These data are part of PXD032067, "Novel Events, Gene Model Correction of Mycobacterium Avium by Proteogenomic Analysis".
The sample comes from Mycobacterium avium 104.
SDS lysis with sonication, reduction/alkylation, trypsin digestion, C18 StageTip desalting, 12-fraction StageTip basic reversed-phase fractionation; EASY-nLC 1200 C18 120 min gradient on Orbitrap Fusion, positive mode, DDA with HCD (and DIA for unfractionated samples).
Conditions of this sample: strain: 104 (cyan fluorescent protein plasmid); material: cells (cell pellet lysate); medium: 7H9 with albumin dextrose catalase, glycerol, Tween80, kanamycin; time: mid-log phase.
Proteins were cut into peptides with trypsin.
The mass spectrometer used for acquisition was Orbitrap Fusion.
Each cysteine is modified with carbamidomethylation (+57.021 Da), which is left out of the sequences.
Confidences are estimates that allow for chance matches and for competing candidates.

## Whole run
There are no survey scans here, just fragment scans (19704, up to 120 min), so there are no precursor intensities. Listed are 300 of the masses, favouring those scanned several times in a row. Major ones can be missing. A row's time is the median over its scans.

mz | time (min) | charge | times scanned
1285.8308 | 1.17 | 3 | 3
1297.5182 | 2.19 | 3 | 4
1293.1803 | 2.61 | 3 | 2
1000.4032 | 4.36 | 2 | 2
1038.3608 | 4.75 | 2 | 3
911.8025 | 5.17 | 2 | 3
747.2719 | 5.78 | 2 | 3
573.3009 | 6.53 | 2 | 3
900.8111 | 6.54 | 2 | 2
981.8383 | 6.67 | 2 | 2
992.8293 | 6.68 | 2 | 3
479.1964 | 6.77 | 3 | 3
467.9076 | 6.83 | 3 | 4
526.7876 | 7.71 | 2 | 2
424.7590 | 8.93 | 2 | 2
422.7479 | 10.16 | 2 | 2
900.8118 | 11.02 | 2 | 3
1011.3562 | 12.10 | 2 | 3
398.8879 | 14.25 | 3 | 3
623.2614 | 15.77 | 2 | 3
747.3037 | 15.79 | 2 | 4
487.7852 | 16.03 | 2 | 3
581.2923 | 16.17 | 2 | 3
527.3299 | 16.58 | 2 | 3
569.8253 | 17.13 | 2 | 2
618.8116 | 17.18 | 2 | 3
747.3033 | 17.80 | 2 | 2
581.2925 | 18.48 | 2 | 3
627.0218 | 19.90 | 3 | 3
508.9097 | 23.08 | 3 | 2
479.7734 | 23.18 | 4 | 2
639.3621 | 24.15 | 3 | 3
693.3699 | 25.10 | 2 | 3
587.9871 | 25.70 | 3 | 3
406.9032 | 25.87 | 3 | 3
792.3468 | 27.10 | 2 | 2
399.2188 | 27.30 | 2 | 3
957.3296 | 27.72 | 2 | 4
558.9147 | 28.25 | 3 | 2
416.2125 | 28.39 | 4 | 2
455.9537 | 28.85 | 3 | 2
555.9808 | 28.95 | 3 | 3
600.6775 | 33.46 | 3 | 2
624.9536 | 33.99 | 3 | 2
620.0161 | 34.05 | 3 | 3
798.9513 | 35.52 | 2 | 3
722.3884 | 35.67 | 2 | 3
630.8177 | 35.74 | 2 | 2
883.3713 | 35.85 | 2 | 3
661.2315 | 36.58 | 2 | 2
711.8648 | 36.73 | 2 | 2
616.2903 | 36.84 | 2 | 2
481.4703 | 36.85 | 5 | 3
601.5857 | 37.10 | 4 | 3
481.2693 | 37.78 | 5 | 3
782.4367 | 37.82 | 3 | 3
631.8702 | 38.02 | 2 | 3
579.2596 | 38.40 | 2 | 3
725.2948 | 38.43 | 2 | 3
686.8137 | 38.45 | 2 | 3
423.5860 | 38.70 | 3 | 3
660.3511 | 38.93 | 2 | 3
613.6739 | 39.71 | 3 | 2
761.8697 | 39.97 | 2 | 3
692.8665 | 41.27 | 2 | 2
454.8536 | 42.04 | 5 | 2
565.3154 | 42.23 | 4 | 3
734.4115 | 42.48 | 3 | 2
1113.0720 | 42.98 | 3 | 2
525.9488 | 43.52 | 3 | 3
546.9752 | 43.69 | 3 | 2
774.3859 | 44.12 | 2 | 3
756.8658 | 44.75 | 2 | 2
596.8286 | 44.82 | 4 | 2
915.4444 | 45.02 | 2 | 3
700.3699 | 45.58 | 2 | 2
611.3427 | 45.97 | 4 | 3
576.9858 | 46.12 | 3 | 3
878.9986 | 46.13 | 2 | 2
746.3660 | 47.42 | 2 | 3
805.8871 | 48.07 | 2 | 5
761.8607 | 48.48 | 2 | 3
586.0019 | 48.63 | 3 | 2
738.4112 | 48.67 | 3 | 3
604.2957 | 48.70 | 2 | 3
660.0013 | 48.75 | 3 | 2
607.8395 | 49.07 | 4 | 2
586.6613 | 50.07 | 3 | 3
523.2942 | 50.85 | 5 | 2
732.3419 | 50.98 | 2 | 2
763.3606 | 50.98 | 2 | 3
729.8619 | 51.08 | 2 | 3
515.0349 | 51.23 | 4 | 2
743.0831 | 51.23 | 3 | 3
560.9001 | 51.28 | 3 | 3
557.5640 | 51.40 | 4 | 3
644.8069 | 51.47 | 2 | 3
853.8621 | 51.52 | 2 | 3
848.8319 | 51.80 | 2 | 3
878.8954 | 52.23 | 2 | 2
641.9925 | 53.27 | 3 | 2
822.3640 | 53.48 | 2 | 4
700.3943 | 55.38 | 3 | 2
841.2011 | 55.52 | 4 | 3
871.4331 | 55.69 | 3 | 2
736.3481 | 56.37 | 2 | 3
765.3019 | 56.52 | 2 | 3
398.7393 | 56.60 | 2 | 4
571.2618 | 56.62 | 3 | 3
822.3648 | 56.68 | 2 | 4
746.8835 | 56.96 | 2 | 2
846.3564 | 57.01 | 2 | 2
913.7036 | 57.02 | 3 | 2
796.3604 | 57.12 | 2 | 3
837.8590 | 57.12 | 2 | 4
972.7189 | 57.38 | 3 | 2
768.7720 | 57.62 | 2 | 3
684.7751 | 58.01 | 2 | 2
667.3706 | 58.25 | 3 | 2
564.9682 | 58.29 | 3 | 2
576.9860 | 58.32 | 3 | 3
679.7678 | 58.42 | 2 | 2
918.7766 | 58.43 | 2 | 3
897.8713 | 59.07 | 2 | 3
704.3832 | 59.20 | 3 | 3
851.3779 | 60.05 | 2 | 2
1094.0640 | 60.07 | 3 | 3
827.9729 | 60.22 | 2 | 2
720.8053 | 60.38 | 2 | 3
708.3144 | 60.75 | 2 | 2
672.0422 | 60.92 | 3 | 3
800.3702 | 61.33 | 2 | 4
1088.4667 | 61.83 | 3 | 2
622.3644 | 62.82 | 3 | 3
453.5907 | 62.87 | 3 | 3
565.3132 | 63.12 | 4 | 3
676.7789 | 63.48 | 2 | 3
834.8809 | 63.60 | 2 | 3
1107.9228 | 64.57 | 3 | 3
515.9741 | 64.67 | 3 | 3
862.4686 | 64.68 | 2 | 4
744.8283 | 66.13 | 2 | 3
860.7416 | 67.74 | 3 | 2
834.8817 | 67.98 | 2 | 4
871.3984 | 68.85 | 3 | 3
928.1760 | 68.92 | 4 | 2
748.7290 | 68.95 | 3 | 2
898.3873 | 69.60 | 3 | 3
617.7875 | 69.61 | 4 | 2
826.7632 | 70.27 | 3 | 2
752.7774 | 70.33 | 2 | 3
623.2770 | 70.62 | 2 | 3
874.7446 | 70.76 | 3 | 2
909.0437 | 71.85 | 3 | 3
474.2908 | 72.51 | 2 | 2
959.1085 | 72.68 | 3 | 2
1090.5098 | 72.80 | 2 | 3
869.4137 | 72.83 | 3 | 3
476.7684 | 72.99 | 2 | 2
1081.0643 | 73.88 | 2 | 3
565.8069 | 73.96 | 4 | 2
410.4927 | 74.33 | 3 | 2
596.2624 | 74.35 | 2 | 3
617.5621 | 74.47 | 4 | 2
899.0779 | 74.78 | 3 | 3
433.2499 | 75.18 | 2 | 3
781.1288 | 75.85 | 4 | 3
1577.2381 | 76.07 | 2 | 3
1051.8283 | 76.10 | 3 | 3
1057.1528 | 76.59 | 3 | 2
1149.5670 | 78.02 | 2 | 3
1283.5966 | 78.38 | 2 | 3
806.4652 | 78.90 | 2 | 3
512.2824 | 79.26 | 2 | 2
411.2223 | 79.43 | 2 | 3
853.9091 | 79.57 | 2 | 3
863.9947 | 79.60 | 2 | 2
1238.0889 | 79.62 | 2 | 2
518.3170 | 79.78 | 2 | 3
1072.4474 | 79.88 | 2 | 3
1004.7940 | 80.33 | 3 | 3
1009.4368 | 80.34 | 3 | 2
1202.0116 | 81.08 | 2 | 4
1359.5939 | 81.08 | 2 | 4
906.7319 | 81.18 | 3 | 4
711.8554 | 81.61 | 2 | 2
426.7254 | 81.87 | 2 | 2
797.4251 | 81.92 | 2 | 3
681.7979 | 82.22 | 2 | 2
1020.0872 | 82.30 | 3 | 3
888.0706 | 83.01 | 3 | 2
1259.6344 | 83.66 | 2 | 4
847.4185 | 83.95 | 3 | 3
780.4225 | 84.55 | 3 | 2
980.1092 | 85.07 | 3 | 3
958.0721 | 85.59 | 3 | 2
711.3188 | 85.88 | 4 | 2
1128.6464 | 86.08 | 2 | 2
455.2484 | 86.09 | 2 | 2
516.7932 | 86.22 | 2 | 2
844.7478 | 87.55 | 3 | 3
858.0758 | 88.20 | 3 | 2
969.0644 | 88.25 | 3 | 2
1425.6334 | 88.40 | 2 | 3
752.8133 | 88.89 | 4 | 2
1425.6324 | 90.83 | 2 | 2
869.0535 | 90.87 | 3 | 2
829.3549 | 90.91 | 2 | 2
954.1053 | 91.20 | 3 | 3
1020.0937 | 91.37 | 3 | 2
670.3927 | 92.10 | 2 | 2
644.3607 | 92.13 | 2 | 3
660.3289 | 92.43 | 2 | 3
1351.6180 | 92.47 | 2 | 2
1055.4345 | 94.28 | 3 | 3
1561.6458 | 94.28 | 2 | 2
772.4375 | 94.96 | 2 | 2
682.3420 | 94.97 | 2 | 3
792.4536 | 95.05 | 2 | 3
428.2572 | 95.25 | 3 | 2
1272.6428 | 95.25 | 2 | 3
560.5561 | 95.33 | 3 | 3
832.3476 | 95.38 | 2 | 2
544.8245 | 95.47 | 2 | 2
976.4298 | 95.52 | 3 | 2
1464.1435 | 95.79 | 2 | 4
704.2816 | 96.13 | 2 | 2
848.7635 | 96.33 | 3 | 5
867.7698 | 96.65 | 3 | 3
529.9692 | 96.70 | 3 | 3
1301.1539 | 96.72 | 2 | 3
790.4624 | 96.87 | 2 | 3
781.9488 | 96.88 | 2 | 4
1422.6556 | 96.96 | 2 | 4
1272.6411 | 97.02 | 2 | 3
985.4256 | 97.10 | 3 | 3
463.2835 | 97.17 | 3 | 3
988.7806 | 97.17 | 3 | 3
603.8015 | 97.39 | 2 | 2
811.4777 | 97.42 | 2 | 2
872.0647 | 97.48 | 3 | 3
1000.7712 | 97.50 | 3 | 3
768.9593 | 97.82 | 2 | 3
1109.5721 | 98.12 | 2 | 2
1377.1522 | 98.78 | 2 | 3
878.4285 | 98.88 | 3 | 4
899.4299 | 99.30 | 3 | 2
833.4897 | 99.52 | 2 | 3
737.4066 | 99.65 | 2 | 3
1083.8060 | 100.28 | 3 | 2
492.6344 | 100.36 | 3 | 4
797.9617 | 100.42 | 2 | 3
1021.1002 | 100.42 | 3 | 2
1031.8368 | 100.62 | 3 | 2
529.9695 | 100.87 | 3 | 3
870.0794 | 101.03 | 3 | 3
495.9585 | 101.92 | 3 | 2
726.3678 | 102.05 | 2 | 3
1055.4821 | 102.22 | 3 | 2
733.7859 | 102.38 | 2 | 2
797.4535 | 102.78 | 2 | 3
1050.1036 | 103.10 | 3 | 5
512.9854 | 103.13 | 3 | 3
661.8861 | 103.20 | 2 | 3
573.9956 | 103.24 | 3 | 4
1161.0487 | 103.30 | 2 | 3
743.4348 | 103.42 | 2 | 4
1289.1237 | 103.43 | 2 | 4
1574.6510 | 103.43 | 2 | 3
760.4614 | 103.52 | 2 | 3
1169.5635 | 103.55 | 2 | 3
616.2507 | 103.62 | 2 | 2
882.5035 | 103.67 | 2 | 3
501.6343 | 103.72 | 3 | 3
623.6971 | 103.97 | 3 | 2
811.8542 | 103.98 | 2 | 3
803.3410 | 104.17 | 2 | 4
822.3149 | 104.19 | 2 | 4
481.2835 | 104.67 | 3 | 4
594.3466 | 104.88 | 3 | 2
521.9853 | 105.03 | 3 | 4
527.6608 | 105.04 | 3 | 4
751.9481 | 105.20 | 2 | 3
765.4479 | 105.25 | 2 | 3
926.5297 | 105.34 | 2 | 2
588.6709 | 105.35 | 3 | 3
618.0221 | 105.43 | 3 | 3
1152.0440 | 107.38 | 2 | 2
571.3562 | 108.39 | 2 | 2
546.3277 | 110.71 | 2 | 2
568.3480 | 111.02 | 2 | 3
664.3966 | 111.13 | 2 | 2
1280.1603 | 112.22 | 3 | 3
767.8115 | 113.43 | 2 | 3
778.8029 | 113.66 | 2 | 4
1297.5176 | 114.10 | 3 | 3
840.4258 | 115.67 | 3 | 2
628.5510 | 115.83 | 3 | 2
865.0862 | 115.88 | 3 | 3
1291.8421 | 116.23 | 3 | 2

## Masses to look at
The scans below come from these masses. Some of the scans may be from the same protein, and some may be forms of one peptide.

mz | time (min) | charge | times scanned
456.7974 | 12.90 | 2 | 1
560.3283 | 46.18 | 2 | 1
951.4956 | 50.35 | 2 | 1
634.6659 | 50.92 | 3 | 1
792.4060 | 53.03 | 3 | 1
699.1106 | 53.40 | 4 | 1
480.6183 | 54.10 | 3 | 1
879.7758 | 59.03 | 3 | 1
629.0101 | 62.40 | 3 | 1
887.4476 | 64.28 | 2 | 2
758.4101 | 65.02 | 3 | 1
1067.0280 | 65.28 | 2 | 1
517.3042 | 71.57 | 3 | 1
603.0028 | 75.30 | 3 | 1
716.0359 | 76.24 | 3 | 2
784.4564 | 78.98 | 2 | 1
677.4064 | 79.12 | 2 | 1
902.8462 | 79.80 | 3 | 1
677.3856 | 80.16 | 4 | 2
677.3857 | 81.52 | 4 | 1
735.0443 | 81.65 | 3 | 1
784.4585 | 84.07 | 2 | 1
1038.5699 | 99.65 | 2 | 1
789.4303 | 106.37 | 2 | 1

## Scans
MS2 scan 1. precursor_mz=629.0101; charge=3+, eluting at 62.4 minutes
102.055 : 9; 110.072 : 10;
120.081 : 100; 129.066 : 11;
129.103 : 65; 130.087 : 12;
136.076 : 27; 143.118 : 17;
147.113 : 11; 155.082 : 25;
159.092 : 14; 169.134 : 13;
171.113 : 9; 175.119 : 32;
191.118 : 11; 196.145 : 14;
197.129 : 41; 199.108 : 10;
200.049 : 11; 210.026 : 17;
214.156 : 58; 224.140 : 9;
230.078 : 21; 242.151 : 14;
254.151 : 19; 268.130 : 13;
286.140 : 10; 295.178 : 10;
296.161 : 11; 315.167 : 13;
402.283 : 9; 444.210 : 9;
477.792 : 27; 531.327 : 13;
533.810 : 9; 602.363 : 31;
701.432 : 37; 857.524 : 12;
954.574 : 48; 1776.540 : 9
Putative peptide: QIAFN[+0.9840]GGLEPGVVAEKVR, good
Source protein: Chaperonin GroEL 2 (groEL2, A0QLP6)
Ions assigned:
175.119  y1
402.283  y3
531.327  y4
602.363  y5
701.432  y6
857.524  y8
954.574  y9
477.792  y9^2
242.151  b2
224.140  b2-18
295.178  b3-18
296.161  b3-17
214.156  a2
143.118  int. GL-28
155.082  int. PG
171.113  int. GL
230.078  int. N[+0.9840]GG
254.151  int. PGV
102.055  immonium E
120.081  immonium F

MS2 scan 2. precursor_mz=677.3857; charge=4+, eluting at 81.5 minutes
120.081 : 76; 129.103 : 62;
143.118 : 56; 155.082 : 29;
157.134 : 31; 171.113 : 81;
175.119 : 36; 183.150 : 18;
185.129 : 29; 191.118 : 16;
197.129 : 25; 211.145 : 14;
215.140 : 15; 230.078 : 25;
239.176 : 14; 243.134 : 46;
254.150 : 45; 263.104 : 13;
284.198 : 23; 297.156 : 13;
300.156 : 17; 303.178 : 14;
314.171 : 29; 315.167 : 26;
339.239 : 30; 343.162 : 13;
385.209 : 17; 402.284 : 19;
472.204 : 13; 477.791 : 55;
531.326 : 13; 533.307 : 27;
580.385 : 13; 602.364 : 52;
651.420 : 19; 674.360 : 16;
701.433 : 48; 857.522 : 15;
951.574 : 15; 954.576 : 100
Against scan 1, the neutral mass is about 821.51 Da heavier. The peaks in common include that scan's y1, y3, y4, y5, y6, y8, y9 and y9^2.
Putative peptide: VALEAPLKQIAFN[+0.9840]GGLEPGVVAEKVR, good; or VALEAPLKQ[+0.9840]IAFNGGLEPGVVAEKVR, speculative
Source protein: Chaperonin GroEL 2 (groEL2, A0QLP6)
Ions assigned (top candidate):
175.119  y1
402.284  y3
531.326  y4
602.364  y5
701.433  y6
857.522  y8
954.576  y9
477.791  y9^2
171.113  b2
284.198  b3
533.307  y10-18^2
143.118  a2
155.082  int. PG
157.134  int. AL-28
183.150  int. PL-28
185.129  int. AL
211.145  int. PL
215.140  int. LE-28
230.078  int. N[+0.9840]GG
243.134  int. LE
254.150  int. PGV
263.104  int. FN[+0.9840]
300.156  int. GLE
314.171  int. ALE
339.239  int. PLK
343.162  int. N[+0.9840]GGL
385.209  int. ALEA
580.385  int. PLKQI
651.420  int. PLKQIA
120.081  immonium F

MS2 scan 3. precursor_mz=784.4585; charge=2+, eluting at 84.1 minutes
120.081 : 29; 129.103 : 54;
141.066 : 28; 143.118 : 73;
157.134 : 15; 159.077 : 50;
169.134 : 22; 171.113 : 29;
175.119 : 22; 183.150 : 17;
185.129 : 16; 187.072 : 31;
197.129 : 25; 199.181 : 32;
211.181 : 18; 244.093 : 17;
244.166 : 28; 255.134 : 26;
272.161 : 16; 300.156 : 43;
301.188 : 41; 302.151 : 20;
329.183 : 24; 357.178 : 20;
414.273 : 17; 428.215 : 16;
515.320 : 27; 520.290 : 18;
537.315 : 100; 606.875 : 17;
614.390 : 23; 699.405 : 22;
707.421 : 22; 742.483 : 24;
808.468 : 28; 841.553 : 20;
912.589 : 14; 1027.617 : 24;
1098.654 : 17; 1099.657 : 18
Putative peptide: GLN[+0.9840]ALADAVKVTLGPK, firm
Source protein: Chaperonin GroEL 2 (groEL2, A0QLP6)
Ions assigned:
244.166  y2
301.188  y3
414.273  y4
515.320  y5
614.390  y6
742.483  y7
841.553  y8
912.589  y9
1027.617  y10
1098.654  y11
699.405  y14^2
171.113  b2
357.178  b4
129.103  y1-18
143.118  a2
329.183  a4
272.161  int. TLG
300.156  int. LN[+0.9840]A
1099.657  y11+i

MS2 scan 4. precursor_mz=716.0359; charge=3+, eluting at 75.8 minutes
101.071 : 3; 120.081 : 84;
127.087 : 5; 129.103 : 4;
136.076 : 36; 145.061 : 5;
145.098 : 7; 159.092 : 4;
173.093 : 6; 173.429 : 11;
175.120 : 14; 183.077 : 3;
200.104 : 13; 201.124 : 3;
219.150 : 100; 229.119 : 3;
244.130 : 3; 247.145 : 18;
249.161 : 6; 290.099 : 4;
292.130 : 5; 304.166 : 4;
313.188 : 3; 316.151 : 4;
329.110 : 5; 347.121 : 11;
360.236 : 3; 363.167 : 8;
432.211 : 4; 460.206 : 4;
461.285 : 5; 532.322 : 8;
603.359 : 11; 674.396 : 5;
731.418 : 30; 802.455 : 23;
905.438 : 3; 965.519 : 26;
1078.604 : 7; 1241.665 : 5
Putative peptide: FVGSSDIAQYIYAGAAATGKR, firm
Source protein: methylmalonate-semialdehyde dehydrogenase (CoA acylating) (mmsA, A0A0H2ZRZ0)
Ions assigned:
175.120  y1
360.236  y3
461.285  y4
532.322  y5
603.359  y6
674.396  y7
731.418  y8
802.455  y9
965.519  y10
1078.604  y11
1241.665  y12
247.145  b2
304.166  b3
905.438  b9
219.150  a2
145.061  int. GS
145.098  int. AT-28
173.093  int. AT
200.104  int. AQ
201.124  int. DI-28
229.119  int. DI
244.130  int. VGS
290.099  int. SSD
292.130  int. QY
313.188  int. IAQ
316.151  int. SDI
347.121  int. GSSD
363.167  int. AQY
101.071  immonium Q
120.081  immonium F
136.076  immonium Y

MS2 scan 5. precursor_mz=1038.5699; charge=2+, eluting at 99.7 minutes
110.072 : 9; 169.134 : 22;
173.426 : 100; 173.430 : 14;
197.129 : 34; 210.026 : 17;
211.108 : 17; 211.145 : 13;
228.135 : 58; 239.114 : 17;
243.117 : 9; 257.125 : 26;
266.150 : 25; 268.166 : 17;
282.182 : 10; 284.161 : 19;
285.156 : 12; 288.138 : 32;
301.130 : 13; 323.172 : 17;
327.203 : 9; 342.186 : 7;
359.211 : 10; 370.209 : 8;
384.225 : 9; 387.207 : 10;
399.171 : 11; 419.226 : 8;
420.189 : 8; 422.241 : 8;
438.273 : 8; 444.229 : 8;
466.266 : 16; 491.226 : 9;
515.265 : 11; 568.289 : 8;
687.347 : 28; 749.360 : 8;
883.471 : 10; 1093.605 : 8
Putative peptide: VQVGMVGVNVPIPVPVAYHT, firm
Source protein: methylmalonate-semialdehyde dehydrogenase (CoA acylating) (mmsA, A0A0H2ZRZ0)
Ions assigned:
257.125  y2
420.189  y3
491.226  y4
687.347  y6
883.471  y8
1093.605  y10
228.135  b2
327.203  b3
384.225  b4
515.265  b5
239.114  y2-18
211.108  b2-17
268.166  int. PVA
285.156  int. QVG
288.138  int. VGM
370.209  int. VGVN
387.207  int. VGMV
568.289  int. PVAYH
110.072  immonium H

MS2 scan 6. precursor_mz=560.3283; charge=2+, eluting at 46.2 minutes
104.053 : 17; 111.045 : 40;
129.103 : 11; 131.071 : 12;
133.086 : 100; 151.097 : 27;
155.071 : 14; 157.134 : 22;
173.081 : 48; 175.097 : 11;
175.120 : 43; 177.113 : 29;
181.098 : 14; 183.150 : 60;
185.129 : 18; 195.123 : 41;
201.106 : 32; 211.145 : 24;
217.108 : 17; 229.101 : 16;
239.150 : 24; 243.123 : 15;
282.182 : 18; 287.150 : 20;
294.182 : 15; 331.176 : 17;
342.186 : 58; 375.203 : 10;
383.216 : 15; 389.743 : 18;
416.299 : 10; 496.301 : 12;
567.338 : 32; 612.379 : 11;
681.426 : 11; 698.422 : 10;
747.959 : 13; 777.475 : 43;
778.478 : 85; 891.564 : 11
Putative peptide: MPLPIALAHR picked at isotope +1, firm
Source protein: S-adenosylmethionine synthase (metK, A0QI26)
Ions assigned:
175.120  y1
383.216  y3
496.301  y4
567.338  y5
777.475  y7
229.101  b2
342.186  b3
201.106  a2
282.182  int. PIA
104.053  immonium M
778.478  y7+i

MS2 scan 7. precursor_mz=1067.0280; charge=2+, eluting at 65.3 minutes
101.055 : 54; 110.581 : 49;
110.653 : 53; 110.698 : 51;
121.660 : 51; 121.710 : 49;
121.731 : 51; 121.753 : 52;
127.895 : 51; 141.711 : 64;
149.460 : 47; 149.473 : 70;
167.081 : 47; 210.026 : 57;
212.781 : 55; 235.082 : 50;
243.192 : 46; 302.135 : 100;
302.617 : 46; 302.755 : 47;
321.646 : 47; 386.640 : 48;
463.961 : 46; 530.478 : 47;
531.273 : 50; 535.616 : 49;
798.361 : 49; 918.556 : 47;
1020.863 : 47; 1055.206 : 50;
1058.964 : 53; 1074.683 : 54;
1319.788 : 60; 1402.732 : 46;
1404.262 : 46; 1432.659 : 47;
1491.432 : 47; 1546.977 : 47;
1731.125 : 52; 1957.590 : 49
Putative peptide: TAEVFDPSTGAVQAQVPMAGR picked at isotope +1, tentative
Source protein: a variant or close relative of methylmalonate-semialdehyde dehydrogenase (CoA acylating) (mmsA, A0A0H2ZRZ0), if the peptide is right
Ions assigned:
531.273  y5
302.135  b3

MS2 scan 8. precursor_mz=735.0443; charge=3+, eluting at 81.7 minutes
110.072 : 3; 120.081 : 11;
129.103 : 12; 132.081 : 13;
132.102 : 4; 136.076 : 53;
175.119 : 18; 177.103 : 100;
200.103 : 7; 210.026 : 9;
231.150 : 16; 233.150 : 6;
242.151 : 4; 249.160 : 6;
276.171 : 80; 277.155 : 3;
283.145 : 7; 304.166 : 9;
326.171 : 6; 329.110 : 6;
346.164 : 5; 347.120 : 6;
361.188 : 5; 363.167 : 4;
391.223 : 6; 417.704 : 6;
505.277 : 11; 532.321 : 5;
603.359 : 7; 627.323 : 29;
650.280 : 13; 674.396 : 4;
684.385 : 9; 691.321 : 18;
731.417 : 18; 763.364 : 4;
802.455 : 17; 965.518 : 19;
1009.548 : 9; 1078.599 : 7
Relative to scan 4, the neutral mass is about 57.03 Da heavier. The peaks in common include scan 4's y1, y5, y6, y7, y8, y9, y10 and y11. Moved by the same mass: that scan's b2 to 304.166 (b3 here), b3 to 361.188 (b4 here).
Putative peptide: GFVGSSDIAQYIYAGAAATGKR, firm
Source protein: methylmalonate-semialdehyde dehydrogenase (CoA acylating) (mmsA, A0A0H2ZRZ0)
Ions assigned:
175.119  y1
532.321  y5
603.359  y6
674.396  y7
731.417  y8
802.455  y9
965.518  y10
1078.599  y11
304.166  b3
361.188  b4
650.280  b7
763.364  b8
177.103  a2
276.171  a3
200.103  int. AQ
249.160  int. YI-28
277.155  int. YI
347.120  int. GSSD
363.167  int. AQY
120.081  immonium F
136.076  immonium Y

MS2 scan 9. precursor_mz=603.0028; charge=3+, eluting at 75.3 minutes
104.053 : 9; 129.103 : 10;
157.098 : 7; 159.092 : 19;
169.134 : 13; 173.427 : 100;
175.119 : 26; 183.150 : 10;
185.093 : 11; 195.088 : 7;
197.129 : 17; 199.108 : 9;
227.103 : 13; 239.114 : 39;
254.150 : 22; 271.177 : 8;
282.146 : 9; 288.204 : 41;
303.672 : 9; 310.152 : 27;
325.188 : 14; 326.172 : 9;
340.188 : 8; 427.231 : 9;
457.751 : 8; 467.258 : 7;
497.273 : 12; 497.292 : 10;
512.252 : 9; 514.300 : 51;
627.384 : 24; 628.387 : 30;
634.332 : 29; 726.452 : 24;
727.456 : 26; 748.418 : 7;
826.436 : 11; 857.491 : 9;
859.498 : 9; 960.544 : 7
Putative peptide: THAPVGALTTMVLPELR picked at isotope +1, firm
Source protein: Transcription termination factor Rho (rho, A0A0H2ZWY7)
Ions assigned:
175.119  y1
288.204  y2
514.300  y4
627.384  y5
726.452  y6
857.491  y7
239.114  b2
310.152  b3
634.332  b7
271.177  y2-17
497.273  y4-17
129.103  int. VG-28
157.098  int. VG
169.134  int. PV-28
197.129  int. PV
199.108  int. PE-28
227.103  int. PE
254.150  int. PVG
325.188  int. APVG
340.188  int. LPE
104.053  immonium M
628.387  y5+i
727.456  y6+i

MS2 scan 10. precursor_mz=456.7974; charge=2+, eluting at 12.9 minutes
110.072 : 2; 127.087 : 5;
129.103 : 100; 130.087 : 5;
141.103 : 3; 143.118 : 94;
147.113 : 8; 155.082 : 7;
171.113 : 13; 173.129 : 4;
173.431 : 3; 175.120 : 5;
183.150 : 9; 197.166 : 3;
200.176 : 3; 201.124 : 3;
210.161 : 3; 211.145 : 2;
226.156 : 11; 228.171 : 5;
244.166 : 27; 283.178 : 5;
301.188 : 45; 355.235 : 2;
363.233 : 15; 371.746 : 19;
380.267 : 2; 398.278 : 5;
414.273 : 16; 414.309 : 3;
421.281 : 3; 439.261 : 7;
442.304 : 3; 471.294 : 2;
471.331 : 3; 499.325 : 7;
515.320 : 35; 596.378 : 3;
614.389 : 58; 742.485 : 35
Compared with scan 3, this peptide measures about 655.32 Da lighter. Shared peaks include scan 3's y2, y3, y4, y5, y6 and y7. Moved by the same mass, divided by the ion's charge: scan 3's y14^2 to 371.746 (y7^2 here).
Putative peptide: AVKVTLGPK, firm
Source protein: Chaperonin GroEL 2 (groEL2, A0QLP6)
Ions assigned:
147.113  y1
244.166  y2
301.188  y3
414.273  y4
515.320  y5
614.389  y6
742.485  y7
371.746  y7^2
421.281  y8^2
171.113  b2
398.278  b4
499.325  b5
129.103  y1-18
130.087  y1-17
226.156  y2-18
283.178  y3-18
596.378  y6-18
363.233  y7-17^2
380.267  b4-18
143.118  a2
471.331  a5
127.087  int. GP-28
155.082  int. GP
173.129  int. VT-28
200.176  int. VK-28
201.124  int. VT
228.171  int. VK
442.304  int. KVTL

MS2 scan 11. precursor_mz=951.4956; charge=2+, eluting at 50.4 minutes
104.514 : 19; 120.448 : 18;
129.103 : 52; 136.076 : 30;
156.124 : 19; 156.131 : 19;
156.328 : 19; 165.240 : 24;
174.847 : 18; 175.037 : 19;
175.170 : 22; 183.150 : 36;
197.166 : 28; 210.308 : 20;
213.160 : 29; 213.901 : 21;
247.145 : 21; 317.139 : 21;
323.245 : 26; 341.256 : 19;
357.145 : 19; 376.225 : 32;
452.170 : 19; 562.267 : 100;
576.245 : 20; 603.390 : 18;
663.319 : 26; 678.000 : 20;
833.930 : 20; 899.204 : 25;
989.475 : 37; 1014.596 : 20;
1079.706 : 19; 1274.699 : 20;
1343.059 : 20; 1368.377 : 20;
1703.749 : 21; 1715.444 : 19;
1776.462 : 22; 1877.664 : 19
Putative peptide: KVIVYFYPAASTPGCTK, good
Source protein: thioredoxin-dependent peroxiredoxin (MAV_1653, A0A0H3A4E3)
Ions assigned:
562.267  y5
663.319  y6
989.475  y10
341.256  b3
603.390  b5
129.103  y1-18
323.245  b3-18
376.225  int. IVY
136.076  immonium Y

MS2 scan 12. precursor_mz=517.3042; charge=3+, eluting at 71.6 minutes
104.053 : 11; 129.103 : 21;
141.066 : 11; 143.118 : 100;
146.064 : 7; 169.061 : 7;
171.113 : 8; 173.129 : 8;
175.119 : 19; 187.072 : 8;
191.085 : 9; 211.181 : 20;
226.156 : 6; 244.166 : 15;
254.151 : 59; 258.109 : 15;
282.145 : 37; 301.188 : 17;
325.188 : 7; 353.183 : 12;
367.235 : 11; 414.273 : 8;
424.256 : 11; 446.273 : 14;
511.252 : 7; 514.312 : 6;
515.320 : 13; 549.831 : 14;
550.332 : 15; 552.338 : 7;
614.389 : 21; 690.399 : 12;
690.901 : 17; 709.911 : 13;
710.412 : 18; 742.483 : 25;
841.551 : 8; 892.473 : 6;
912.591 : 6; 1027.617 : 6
Relative to scan 3, the neutral mass is about 18.01 Da lighter. Shared peaks include that scan's y3, y4, y5, y6, y7, y8, y9 and y10. Moved by the same mass, divided by the ion's charge: scan 3's y14^2 to 690.399.
Putative peptide: GLN[-17.0265]ALADAVKVTLGPK, fair
Source protein: Chaperonin GroEL 2 (groEL2, A0QLP6), if the peptide is right
Ions assigned:
244.166  y2
301.188  y3
414.273  y4
515.320  y5
614.389  y6
742.483  y7
841.551  y8
912.591  y9
1027.617  y10
514.312  y10^2
549.831  y11^2
690.399  y14^2
171.113  b2
129.103  y1-18
226.156  y2-18
143.118  a2
141.066  int. N[-17.0265]A-28
169.061  int. N[-17.0265]A
187.072  int. AD
258.109  int. ADA
282.145  int. LN[-17.0265]A
353.183  int. N[-17.0265]ALA
550.332  y11^2+i
690.901  y14^2+i

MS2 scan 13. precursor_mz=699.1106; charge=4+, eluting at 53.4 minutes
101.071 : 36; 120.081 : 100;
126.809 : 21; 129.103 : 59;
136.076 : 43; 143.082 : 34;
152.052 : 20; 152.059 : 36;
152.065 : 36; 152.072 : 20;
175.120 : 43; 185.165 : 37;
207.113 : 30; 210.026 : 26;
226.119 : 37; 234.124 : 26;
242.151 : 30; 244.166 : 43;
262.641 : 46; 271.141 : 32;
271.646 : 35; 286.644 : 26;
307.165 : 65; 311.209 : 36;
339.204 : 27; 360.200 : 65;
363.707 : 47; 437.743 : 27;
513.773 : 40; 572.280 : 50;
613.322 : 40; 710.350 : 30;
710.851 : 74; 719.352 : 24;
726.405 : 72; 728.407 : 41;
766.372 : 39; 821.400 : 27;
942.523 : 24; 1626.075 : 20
Putative peptide: RFHTALFSTAIQPSETGKTFPDNAR picked at isotope +1, good
Source protein: Thioredoxin-like fold domain-containing protein (MAV_3813, A0A0H3A0C7)
Ions assigned:
175.120  y1
360.200  y3
572.280  y5
286.644  y5^2
719.352  y6
710.350  y13^2
271.646  b4^2
613.322  b5
307.165  b5^2
726.405  b6
363.707  b6^2
262.641  b4-18^2
226.119  int. QP
242.151  int. IQ
339.204  int. IQP
101.071  immonium Q
120.081  immonium F
710.851  y13^2+i

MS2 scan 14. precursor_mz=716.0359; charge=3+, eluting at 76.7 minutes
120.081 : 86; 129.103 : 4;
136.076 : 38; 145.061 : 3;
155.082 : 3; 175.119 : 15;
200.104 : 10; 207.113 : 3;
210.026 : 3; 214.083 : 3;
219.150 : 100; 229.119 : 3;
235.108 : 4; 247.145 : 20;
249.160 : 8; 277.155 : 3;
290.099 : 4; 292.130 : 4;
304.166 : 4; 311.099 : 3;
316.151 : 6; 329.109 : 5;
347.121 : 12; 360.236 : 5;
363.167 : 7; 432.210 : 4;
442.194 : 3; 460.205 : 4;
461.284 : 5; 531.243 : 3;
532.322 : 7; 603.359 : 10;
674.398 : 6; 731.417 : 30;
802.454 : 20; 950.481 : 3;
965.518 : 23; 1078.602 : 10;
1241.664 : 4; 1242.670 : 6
Same precursor as scan 4. Recurring here: scan 4's y5, y6, y7, y8, y9, y10, y11 and y12.
Putative peptide: FVGSSDIAQYIYAGAAATGKR, firm
Source protein: methylmalonate-semialdehyde dehydrogenase (CoA acylating) (mmsA, A0A0H2ZRZ0)
Ions assigned:
175.119  y1
360.236  y3
461.284  y4
532.322  y5
603.359  y6
674.398  y7
731.417  y8
802.454  y9
965.518  y10
1078.602  y11
1241.664  y12
950.481  y19^2
247.145  b2
304.166  b3
219.150  a2
145.061  int. GS
200.104  int. AQ
207.113  int. YA-28
229.119  int. DI
235.108  int. YA
249.160  int. YI-28
277.155  int. YI
290.099  int. SSD
292.130  int. QY
316.151  int. SDI
347.121  int. GSSD
363.167  int. AQY
120.081  immonium F
136.076  immonium Y

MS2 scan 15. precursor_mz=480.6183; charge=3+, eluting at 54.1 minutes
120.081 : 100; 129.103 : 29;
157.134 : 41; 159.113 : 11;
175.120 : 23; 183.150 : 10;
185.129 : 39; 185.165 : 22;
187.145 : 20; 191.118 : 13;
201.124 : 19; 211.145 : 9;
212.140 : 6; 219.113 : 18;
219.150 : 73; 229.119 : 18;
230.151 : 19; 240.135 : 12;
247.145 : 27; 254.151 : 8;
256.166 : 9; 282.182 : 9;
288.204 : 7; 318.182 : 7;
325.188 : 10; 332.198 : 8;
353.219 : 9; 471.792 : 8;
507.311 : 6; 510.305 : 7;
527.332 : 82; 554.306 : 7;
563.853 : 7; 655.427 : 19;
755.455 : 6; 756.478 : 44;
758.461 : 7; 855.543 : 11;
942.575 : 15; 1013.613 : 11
Putative peptide: VIDLIMPIGKGQR, tentative
Source protein: Transcription termination factor Rho (rho, A0A0H2ZWY7), if the peptide is right
Ions assigned:
175.120  y1
755.455  y7
185.165  a2

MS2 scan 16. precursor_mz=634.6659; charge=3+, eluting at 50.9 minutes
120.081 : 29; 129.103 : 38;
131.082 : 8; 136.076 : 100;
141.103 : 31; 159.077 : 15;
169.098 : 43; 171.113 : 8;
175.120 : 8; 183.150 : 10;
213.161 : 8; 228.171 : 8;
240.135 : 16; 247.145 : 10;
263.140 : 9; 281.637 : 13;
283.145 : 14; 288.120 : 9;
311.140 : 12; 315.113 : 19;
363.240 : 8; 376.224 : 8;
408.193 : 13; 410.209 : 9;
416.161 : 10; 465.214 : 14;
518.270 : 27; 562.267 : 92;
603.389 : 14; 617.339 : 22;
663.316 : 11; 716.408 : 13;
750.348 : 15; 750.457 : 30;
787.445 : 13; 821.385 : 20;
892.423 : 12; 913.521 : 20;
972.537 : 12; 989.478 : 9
The same neutral mass as scan 11, in a different charge state. The peaks in common include scan 11's b5, y5, y6 and y10.
Putative peptide: KVIVYFYPAASTPGCTK, firm
Source protein: thioredoxin-dependent peroxiredoxin (MAV_1653, A0A0H3A4E3)
Ions assigned:
408.193  y3
465.214  y4
562.267  y5
281.637  y5^2
663.316  y6
750.348  y7
821.385  y8
892.423  y9
989.478  y10
228.171  b2
603.389  b5
750.457  b6
913.521  b7
129.103  y1-18
131.082  int. AS-28
141.103  int. PA-28
159.077  int. AS
169.098  int. PA
213.161  int. VI
240.135  int. PAA
263.140  int. VY
283.145  int. YF-28
311.140  int. YF
315.113  int. PGC
376.224  int. IVY
410.209  int. VYF
416.161  int. TPGC
120.081  immonium F
136.076  immonium Y

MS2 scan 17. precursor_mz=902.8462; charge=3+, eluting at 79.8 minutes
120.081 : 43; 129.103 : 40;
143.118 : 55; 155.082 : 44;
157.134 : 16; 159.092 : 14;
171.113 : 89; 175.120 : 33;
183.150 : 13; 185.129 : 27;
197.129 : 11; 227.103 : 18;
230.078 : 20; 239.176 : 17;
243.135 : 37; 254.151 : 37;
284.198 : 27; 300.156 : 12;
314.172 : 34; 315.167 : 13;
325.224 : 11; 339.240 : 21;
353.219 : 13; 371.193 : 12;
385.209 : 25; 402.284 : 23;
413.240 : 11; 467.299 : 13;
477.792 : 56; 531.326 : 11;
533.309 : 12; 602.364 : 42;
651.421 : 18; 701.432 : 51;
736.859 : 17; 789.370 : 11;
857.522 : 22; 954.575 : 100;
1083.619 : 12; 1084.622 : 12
Same neutral mass as scan 2, in a different charge state, but 2 min earlier. Shared peaks include that scan's y1, y3, y4, y5, y6, y8, y9 and y9^2.
Putative peptide: VALEAPLKQIAFN[+0.9840]GGLEPGVVAEKVR, fair; or VALEAPLKQ[+0.9840]IAFNGGLEPGVVAEKVR, speculative
Source protein: Chaperonin GroEL 2 (groEL2, A0QLP6)
Ions assigned (top candidate):
175.120  y1
402.284  y3
531.326  y4
602.364  y5
701.432  y6
857.522  y8
954.575  y9
477.792  y9^2
1083.619  y10
171.113  b2
284.198  b3
413.240  b4
533.309  y10-18^2
143.118  a2
155.082  int. PG
157.134  int. AL-28
185.129  int. AL
227.103  int. EP
230.078  int. N[+0.9840]GG
243.135  int. LE
254.151  int. PGV
300.156  int. GLE
314.172  int. ALE
339.240  int. PLK
353.219  int. PGVV
385.209  int. ALEA
467.299  int. PLKQ
651.421  int. PLKQIA
120.081  immonium F
1084.622  y10+i

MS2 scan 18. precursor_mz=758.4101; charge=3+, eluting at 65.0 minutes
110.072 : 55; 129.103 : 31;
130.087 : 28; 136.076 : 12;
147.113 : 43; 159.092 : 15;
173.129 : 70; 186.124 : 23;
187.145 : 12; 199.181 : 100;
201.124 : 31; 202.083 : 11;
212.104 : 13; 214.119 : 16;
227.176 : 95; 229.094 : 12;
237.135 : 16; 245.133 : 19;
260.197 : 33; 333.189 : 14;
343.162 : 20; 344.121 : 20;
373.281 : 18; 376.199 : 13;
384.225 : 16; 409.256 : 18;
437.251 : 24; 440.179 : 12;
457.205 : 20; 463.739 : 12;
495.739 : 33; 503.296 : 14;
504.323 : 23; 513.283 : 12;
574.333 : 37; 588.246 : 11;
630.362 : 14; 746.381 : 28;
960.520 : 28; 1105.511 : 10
Putative peptide: LLVNPTGKFVVGGPM[+15.9949]GDAGLTGR picked at isotope +1, good
Source protein: S-adenosylmethionine synthase (metK, A0QI26)
Ions assigned:
333.189  y3
503.296  y5
574.333  y6
746.381  y8
495.739  y10^2
227.176  b2
463.739  y10-64^2
199.181  a2
212.104  int. GGP
214.119  int. VGG
384.225  int. PTGK
630.362  int. PTGKFV

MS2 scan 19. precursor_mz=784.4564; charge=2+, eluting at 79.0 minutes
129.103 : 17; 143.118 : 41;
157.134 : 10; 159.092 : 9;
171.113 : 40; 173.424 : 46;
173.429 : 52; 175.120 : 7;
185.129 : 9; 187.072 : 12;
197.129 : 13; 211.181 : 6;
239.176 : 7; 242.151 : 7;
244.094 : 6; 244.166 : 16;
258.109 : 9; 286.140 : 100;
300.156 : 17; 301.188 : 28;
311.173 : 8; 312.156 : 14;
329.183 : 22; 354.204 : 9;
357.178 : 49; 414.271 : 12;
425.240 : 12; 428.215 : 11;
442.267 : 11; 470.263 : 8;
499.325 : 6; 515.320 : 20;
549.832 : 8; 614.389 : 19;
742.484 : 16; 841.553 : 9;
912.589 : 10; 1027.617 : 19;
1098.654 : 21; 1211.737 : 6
Same precursor as scan 3, but 5 min earlier. Recurring here: that scan's y4, y5, y6, y7, y8, y9, y10 and y11.
Putative peptide: GLN[+0.9840]ALADAVKVTLGPK, firm
Source protein: Chaperonin GroEL 2 (groEL2, A0QLP6)
Ions assigned:
244.166  y2
301.188  y3
414.271  y4
515.320  y5
614.389  y6
742.484  y7
841.553  y8
912.589  y9
1027.617  y10
1098.654  y11
549.832  y11^2
1211.737  y12
171.113  b2
286.140  b3
357.178  b4
470.263  b5
129.103  y1-18
143.118  a2
329.183  a4
442.267  a5
157.134  int. AL-28
185.129  int. AL
187.072  int. N[+0.9840]A
258.109  int. ADA
300.156  int. LN[+0.9840]A

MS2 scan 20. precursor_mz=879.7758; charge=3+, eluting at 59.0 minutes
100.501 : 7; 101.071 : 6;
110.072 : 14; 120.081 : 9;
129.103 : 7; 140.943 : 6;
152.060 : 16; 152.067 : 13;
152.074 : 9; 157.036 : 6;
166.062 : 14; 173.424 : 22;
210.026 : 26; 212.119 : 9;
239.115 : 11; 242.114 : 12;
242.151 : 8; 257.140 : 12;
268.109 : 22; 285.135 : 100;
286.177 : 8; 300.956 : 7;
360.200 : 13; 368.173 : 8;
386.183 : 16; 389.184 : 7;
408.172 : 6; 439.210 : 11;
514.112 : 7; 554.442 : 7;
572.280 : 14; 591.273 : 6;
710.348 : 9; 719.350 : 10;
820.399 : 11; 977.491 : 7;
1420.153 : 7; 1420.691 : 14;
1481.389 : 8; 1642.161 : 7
Putative peptide: FHTALFSTAIQPSETGKTFPDNAR picked at isotope +1, good
Source protein: Thioredoxin-like fold domain-containing protein (MAV_3813, A0A0H3A0C7)
Ions assigned:
360.200  y3
572.280  y5
719.350  y6
820.399  y7
710.348  y13^2
285.135  b2
386.183  b3
368.173  b3-18
439.210  b4-18
257.140  a2
239.115  int. HT
242.151  int. IQ
286.177  int. TAL
101.071  immonium Q
110.072  immonium H
120.081  immonium F

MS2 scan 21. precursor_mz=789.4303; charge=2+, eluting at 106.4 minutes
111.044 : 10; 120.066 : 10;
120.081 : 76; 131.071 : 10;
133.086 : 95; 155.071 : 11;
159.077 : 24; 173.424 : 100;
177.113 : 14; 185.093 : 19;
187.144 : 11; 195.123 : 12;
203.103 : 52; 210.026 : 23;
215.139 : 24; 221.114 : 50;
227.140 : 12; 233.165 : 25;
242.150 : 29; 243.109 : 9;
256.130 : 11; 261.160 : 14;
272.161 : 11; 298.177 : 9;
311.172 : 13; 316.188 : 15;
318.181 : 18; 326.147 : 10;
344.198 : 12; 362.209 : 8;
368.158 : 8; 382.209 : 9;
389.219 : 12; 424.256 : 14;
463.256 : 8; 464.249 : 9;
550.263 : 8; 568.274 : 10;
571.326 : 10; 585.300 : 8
Putative peptide: SALQNAASIAGLFLTT, good
Source protein: Chaperonin GroEL 2 (groEL2, A0QLP6)
Ions assigned:
120.066  y1
221.114  y2
159.077  b2
272.161  b3
585.300  b6
203.103  y2-18
316.188  y3-18
463.256  y4-18
382.209  b4-18
568.274  b6-17
242.150  int. IAG
318.181  int. GLF
344.198  int. FLT-18
362.209  int. FLT
389.219  int. AGLF
120.081  immonium F

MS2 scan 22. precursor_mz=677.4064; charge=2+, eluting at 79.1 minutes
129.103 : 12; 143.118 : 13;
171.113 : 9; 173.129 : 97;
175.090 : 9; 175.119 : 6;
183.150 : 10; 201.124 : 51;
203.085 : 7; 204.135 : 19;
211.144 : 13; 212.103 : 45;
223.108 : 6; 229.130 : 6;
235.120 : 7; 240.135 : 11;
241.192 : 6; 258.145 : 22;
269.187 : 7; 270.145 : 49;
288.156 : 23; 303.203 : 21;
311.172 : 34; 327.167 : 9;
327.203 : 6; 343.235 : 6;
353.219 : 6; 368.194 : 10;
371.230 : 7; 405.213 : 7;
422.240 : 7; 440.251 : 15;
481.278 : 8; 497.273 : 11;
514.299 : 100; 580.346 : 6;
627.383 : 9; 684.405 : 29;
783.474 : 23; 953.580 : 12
Putative peptide: SLSLGIVGLPNVGK, firm
Source protein: Ribosome-binding ATPase YchF (ychF, A0A2U2E9T6)
Ions assigned:
204.135  y2
303.203  y3
514.299  y5
627.383  y6
684.405  y7
783.474  y8
953.580  y10
201.124  b2
288.156  b3
129.103  y1-18
497.273  y5-17
270.145  b3-18
440.251  b5-18
173.129  a2
143.118  int. LG-28
171.113  int. LG
183.150  int. LP-28
211.144  int. LP
212.103  int. PN
240.135  int. SLG-18
258.145  int. SLG
311.172  int. PNV
327.203  int. GIVG
368.194  int. PNVG
371.230  int. LSLG

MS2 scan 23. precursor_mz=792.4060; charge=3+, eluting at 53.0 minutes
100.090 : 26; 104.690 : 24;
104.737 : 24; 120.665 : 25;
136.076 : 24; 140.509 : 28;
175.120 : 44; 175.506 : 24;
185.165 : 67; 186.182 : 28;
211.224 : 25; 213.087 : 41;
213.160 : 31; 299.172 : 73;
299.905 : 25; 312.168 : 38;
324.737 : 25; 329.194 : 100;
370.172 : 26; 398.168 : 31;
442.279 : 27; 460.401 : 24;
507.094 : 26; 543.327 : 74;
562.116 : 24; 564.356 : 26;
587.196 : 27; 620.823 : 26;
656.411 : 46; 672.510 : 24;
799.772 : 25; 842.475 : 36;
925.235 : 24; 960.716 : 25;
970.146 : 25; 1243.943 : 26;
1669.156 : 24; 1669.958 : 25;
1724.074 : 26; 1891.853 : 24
Putative peptide: VLNADRTYTTPDGQGELTLPGR picked at isotope +1, good
Source protein: Malate synthase G (glcB, A0QGM8)
Ions assigned:
175.120  y1
329.194  y3
442.279  y4
543.327  y5
656.411  y6
842.475  y8
213.160  b2
312.168  y3-17
185.165  a2
299.172  int. LNA
398.168  int. PDGQ
136.076  immonium Y

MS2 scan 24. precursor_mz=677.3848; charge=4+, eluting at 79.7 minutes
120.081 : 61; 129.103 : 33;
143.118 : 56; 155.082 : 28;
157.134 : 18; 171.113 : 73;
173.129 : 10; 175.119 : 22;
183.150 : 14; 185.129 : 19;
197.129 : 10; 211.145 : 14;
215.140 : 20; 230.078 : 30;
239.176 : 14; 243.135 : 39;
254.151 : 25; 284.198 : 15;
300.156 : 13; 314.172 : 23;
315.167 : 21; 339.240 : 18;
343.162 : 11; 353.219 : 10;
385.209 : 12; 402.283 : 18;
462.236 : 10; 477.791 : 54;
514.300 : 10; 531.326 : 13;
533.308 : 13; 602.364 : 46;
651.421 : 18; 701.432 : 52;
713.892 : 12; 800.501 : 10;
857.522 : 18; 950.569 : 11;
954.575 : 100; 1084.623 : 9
Same precursor as scan 2, but 2 min earlier. The peaks in common include that scan's y1, y3, y4, y5, y6, y8, y9 and y9^2.
Putative peptide: VALEAPLKQIAFN[+0.9840]GGLEPGVVAEKVR, good
Source protein: Chaperonin GroEL 2 (groEL2, A0QLP6)
Ions assigned:
175.119  y1
402.283  y3
531.326  y4
602.364  y5
701.432  y6
800.501  y7
857.522  y8
954.575  y9
477.791  y9^2
171.113  b2
284.198  b3
950.569  b9
514.300  y4-17
533.308  y10-18^2
143.118  a2
155.082  int. PG
157.134  int. AL-28
183.150  int. PL-28
185.129  int. AL
211.145  int. PL
215.140  int. LE-28
230.078  int. N[+0.9840]GG
243.135  int. LE
254.151  int. PGV
300.156  int. GLE
314.172  int. ALE
339.240  int. PLK
343.162  int. N[+0.9840]GGL
353.219  int. PGVV
385.209  int. ALEA
651.421  int. PLKQIA
120.081  immonium F

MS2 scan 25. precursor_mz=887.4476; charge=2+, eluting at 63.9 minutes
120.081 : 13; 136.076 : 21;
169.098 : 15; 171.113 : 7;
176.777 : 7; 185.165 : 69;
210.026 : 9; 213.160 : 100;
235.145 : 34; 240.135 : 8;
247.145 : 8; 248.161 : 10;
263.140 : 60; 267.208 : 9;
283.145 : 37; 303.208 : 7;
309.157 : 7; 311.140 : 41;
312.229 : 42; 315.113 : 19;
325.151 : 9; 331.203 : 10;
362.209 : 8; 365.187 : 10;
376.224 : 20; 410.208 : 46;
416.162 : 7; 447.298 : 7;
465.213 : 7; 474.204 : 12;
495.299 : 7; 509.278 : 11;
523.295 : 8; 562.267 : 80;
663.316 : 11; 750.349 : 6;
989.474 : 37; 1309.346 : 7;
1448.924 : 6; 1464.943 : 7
Against scan 16, this peptide measures about 128.10 Da lighter. The peaks in common include that scan's y4, y5, y6, y7 and y10.
Putative peptide: VIVYFYPAASTPGCTK, firm
Source protein: thioredoxin-dependent peroxiredoxin (MAV_1653, A0A0H3A4E3)
Ions assigned:
248.161  y2
465.213  y4
562.267  y5
663.316  y6
750.349  y7
989.474  y10
213.160  b2
312.229  b3
185.165  a2
169.098  int. PA
235.145  int. VY-28
240.135  int. PAA
263.140  int. VY
283.145  int. YF-28
311.140  int. YF
315.113  int. PGC
376.224  int. IVY
410.208  int. VYF
416.162  int. TPGC
474.204  int. YFY
523.295  int. IVYF
120.081  immonium F
136.076  immonium Y

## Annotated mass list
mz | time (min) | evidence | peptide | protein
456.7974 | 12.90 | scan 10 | AVKVTLGPK | groEL2
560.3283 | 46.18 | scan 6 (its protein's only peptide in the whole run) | MPLPIALAHR picked at isotope +1 | metK (rests on one peptide)
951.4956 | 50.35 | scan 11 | KVIVYFYPAASTPGCTK | thioredoxin-dependent peroxiredoxin (A0A0H3A4E3)
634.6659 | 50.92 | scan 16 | KVIVYFYPAASTPGCTK | thioredoxin-dependent peroxiredoxin (A0A0H3A4E3)
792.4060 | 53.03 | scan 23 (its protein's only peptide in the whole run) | VLNADRTYTTPDGQGELTLPGR picked at isotope +1 | glcB (rests on one peptide)
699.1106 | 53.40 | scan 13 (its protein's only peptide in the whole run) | RFHTALFSTAIQPSETGKTFPDNAR picked at isotope +1 | Thioredoxin-like fold domain-containing protein (A0A0H3A0C7) (rests on one peptide)
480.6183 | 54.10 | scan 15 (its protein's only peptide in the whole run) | VIDLIMPIGKGQR (uncertain) | rho, if the peptide is right (rests on one peptide)
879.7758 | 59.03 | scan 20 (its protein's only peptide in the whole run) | FHTALFSTAIQPSETGKTFPDNAR picked at isotope +1 | Thioredoxin-like fold domain-containing protein (A0A0H3A0C7) (rests on one peptide)
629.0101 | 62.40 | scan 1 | QIAFN[+0.9840]GGLEPGVVAEKVR | groEL2
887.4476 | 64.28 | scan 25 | VIVYFYPAASTPGCTK | thioredoxin-dependent peroxiredoxin (A0A0H3A4E3)
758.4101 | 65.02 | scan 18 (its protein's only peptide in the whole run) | LLVNPTGKFVVGGPM[+15.9949]GDAGLTGR picked at isotope +1 | metK (rests on one peptide)
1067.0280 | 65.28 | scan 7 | TAEVFDPSTGAVQAQVPMAGR picked at isotope +1 (only a guess) | a variant or close relative of mmsA, if the peptide is right
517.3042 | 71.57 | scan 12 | GLN[-17.0265]ALADAVKVTLGPK (uncertain) | groEL2, if the peptide is right
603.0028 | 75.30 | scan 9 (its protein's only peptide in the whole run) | THAPVGALTTMVLPELR picked at isotope +1 | rho (rests on one peptide)
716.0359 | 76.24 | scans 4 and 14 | FVGSSDIAQYIYAGAAATGKR | mmsA
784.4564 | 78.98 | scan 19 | GLN[+0.9840]ALADAVKVTLGPK | groEL2
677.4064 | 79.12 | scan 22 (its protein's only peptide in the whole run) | SLSLGIVGLPNVGK | ychF (rests on one peptide)
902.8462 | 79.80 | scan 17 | VALEAPLKQIAFN[+0.9840]GGLEPGVVAEKVR (uncertain) | groEL2
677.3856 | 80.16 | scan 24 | VALEAPLKQIAFN[+0.9840]GGLEPGVVAEKVR | groEL2
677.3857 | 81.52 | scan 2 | VALEAPLKQIAFN[+0.9840]GGLEPGVVAEKVR | groEL2
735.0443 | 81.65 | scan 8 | GFVGSSDIAQYIYAGAAATGKR | mmsA
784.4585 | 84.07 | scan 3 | GLN[+0.9840]ALADAVKVTLGPK | groEL2
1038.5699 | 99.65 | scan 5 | VQVGMVGVNVPIPVPVAYHT | mmsA
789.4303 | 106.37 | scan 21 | SALQNAASIAGLFLTT | groEL2

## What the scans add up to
- Scans 1, 2, 3, 10, 17, 19, 21 and 24: 5 peptides of Chaperonin GroEL 2 (groEL2, A0QLP6). These scans cover residues 18-33, 442-467 and 499-514 of its 541 residues. Scan 12 may belong here too.
- Scans 4, 5, 8 and 14: 3 peptides of methylmalonate-semialdehyde dehydrogenase (CoA acylating) (mmsA, A0A0H2ZRZ0). These scans cover residues 226-247 and 441-460 of its 509 residues. Scan 7 may belong here too.
- Scans 6 and 18: 2 peptides of S-adenosylmethionine synthase (metK, A0QI26). These scans cover residues 150-159 and 243-265 of its 403 residues.
- Scans 11, 16 and 25: 2 peptides of thioredoxin-dependent peroxiredoxin (MAV_1653, A0A0H3A4E3). These scans cover residues 35-51 of its 157 residues.
- Scans 13 and 20: 2 peptides of Thioredoxin-like fold domain-containing protein (MAV_3813, A0A0H3A0C7). These scans cover residues 151-175 of its 255 residues.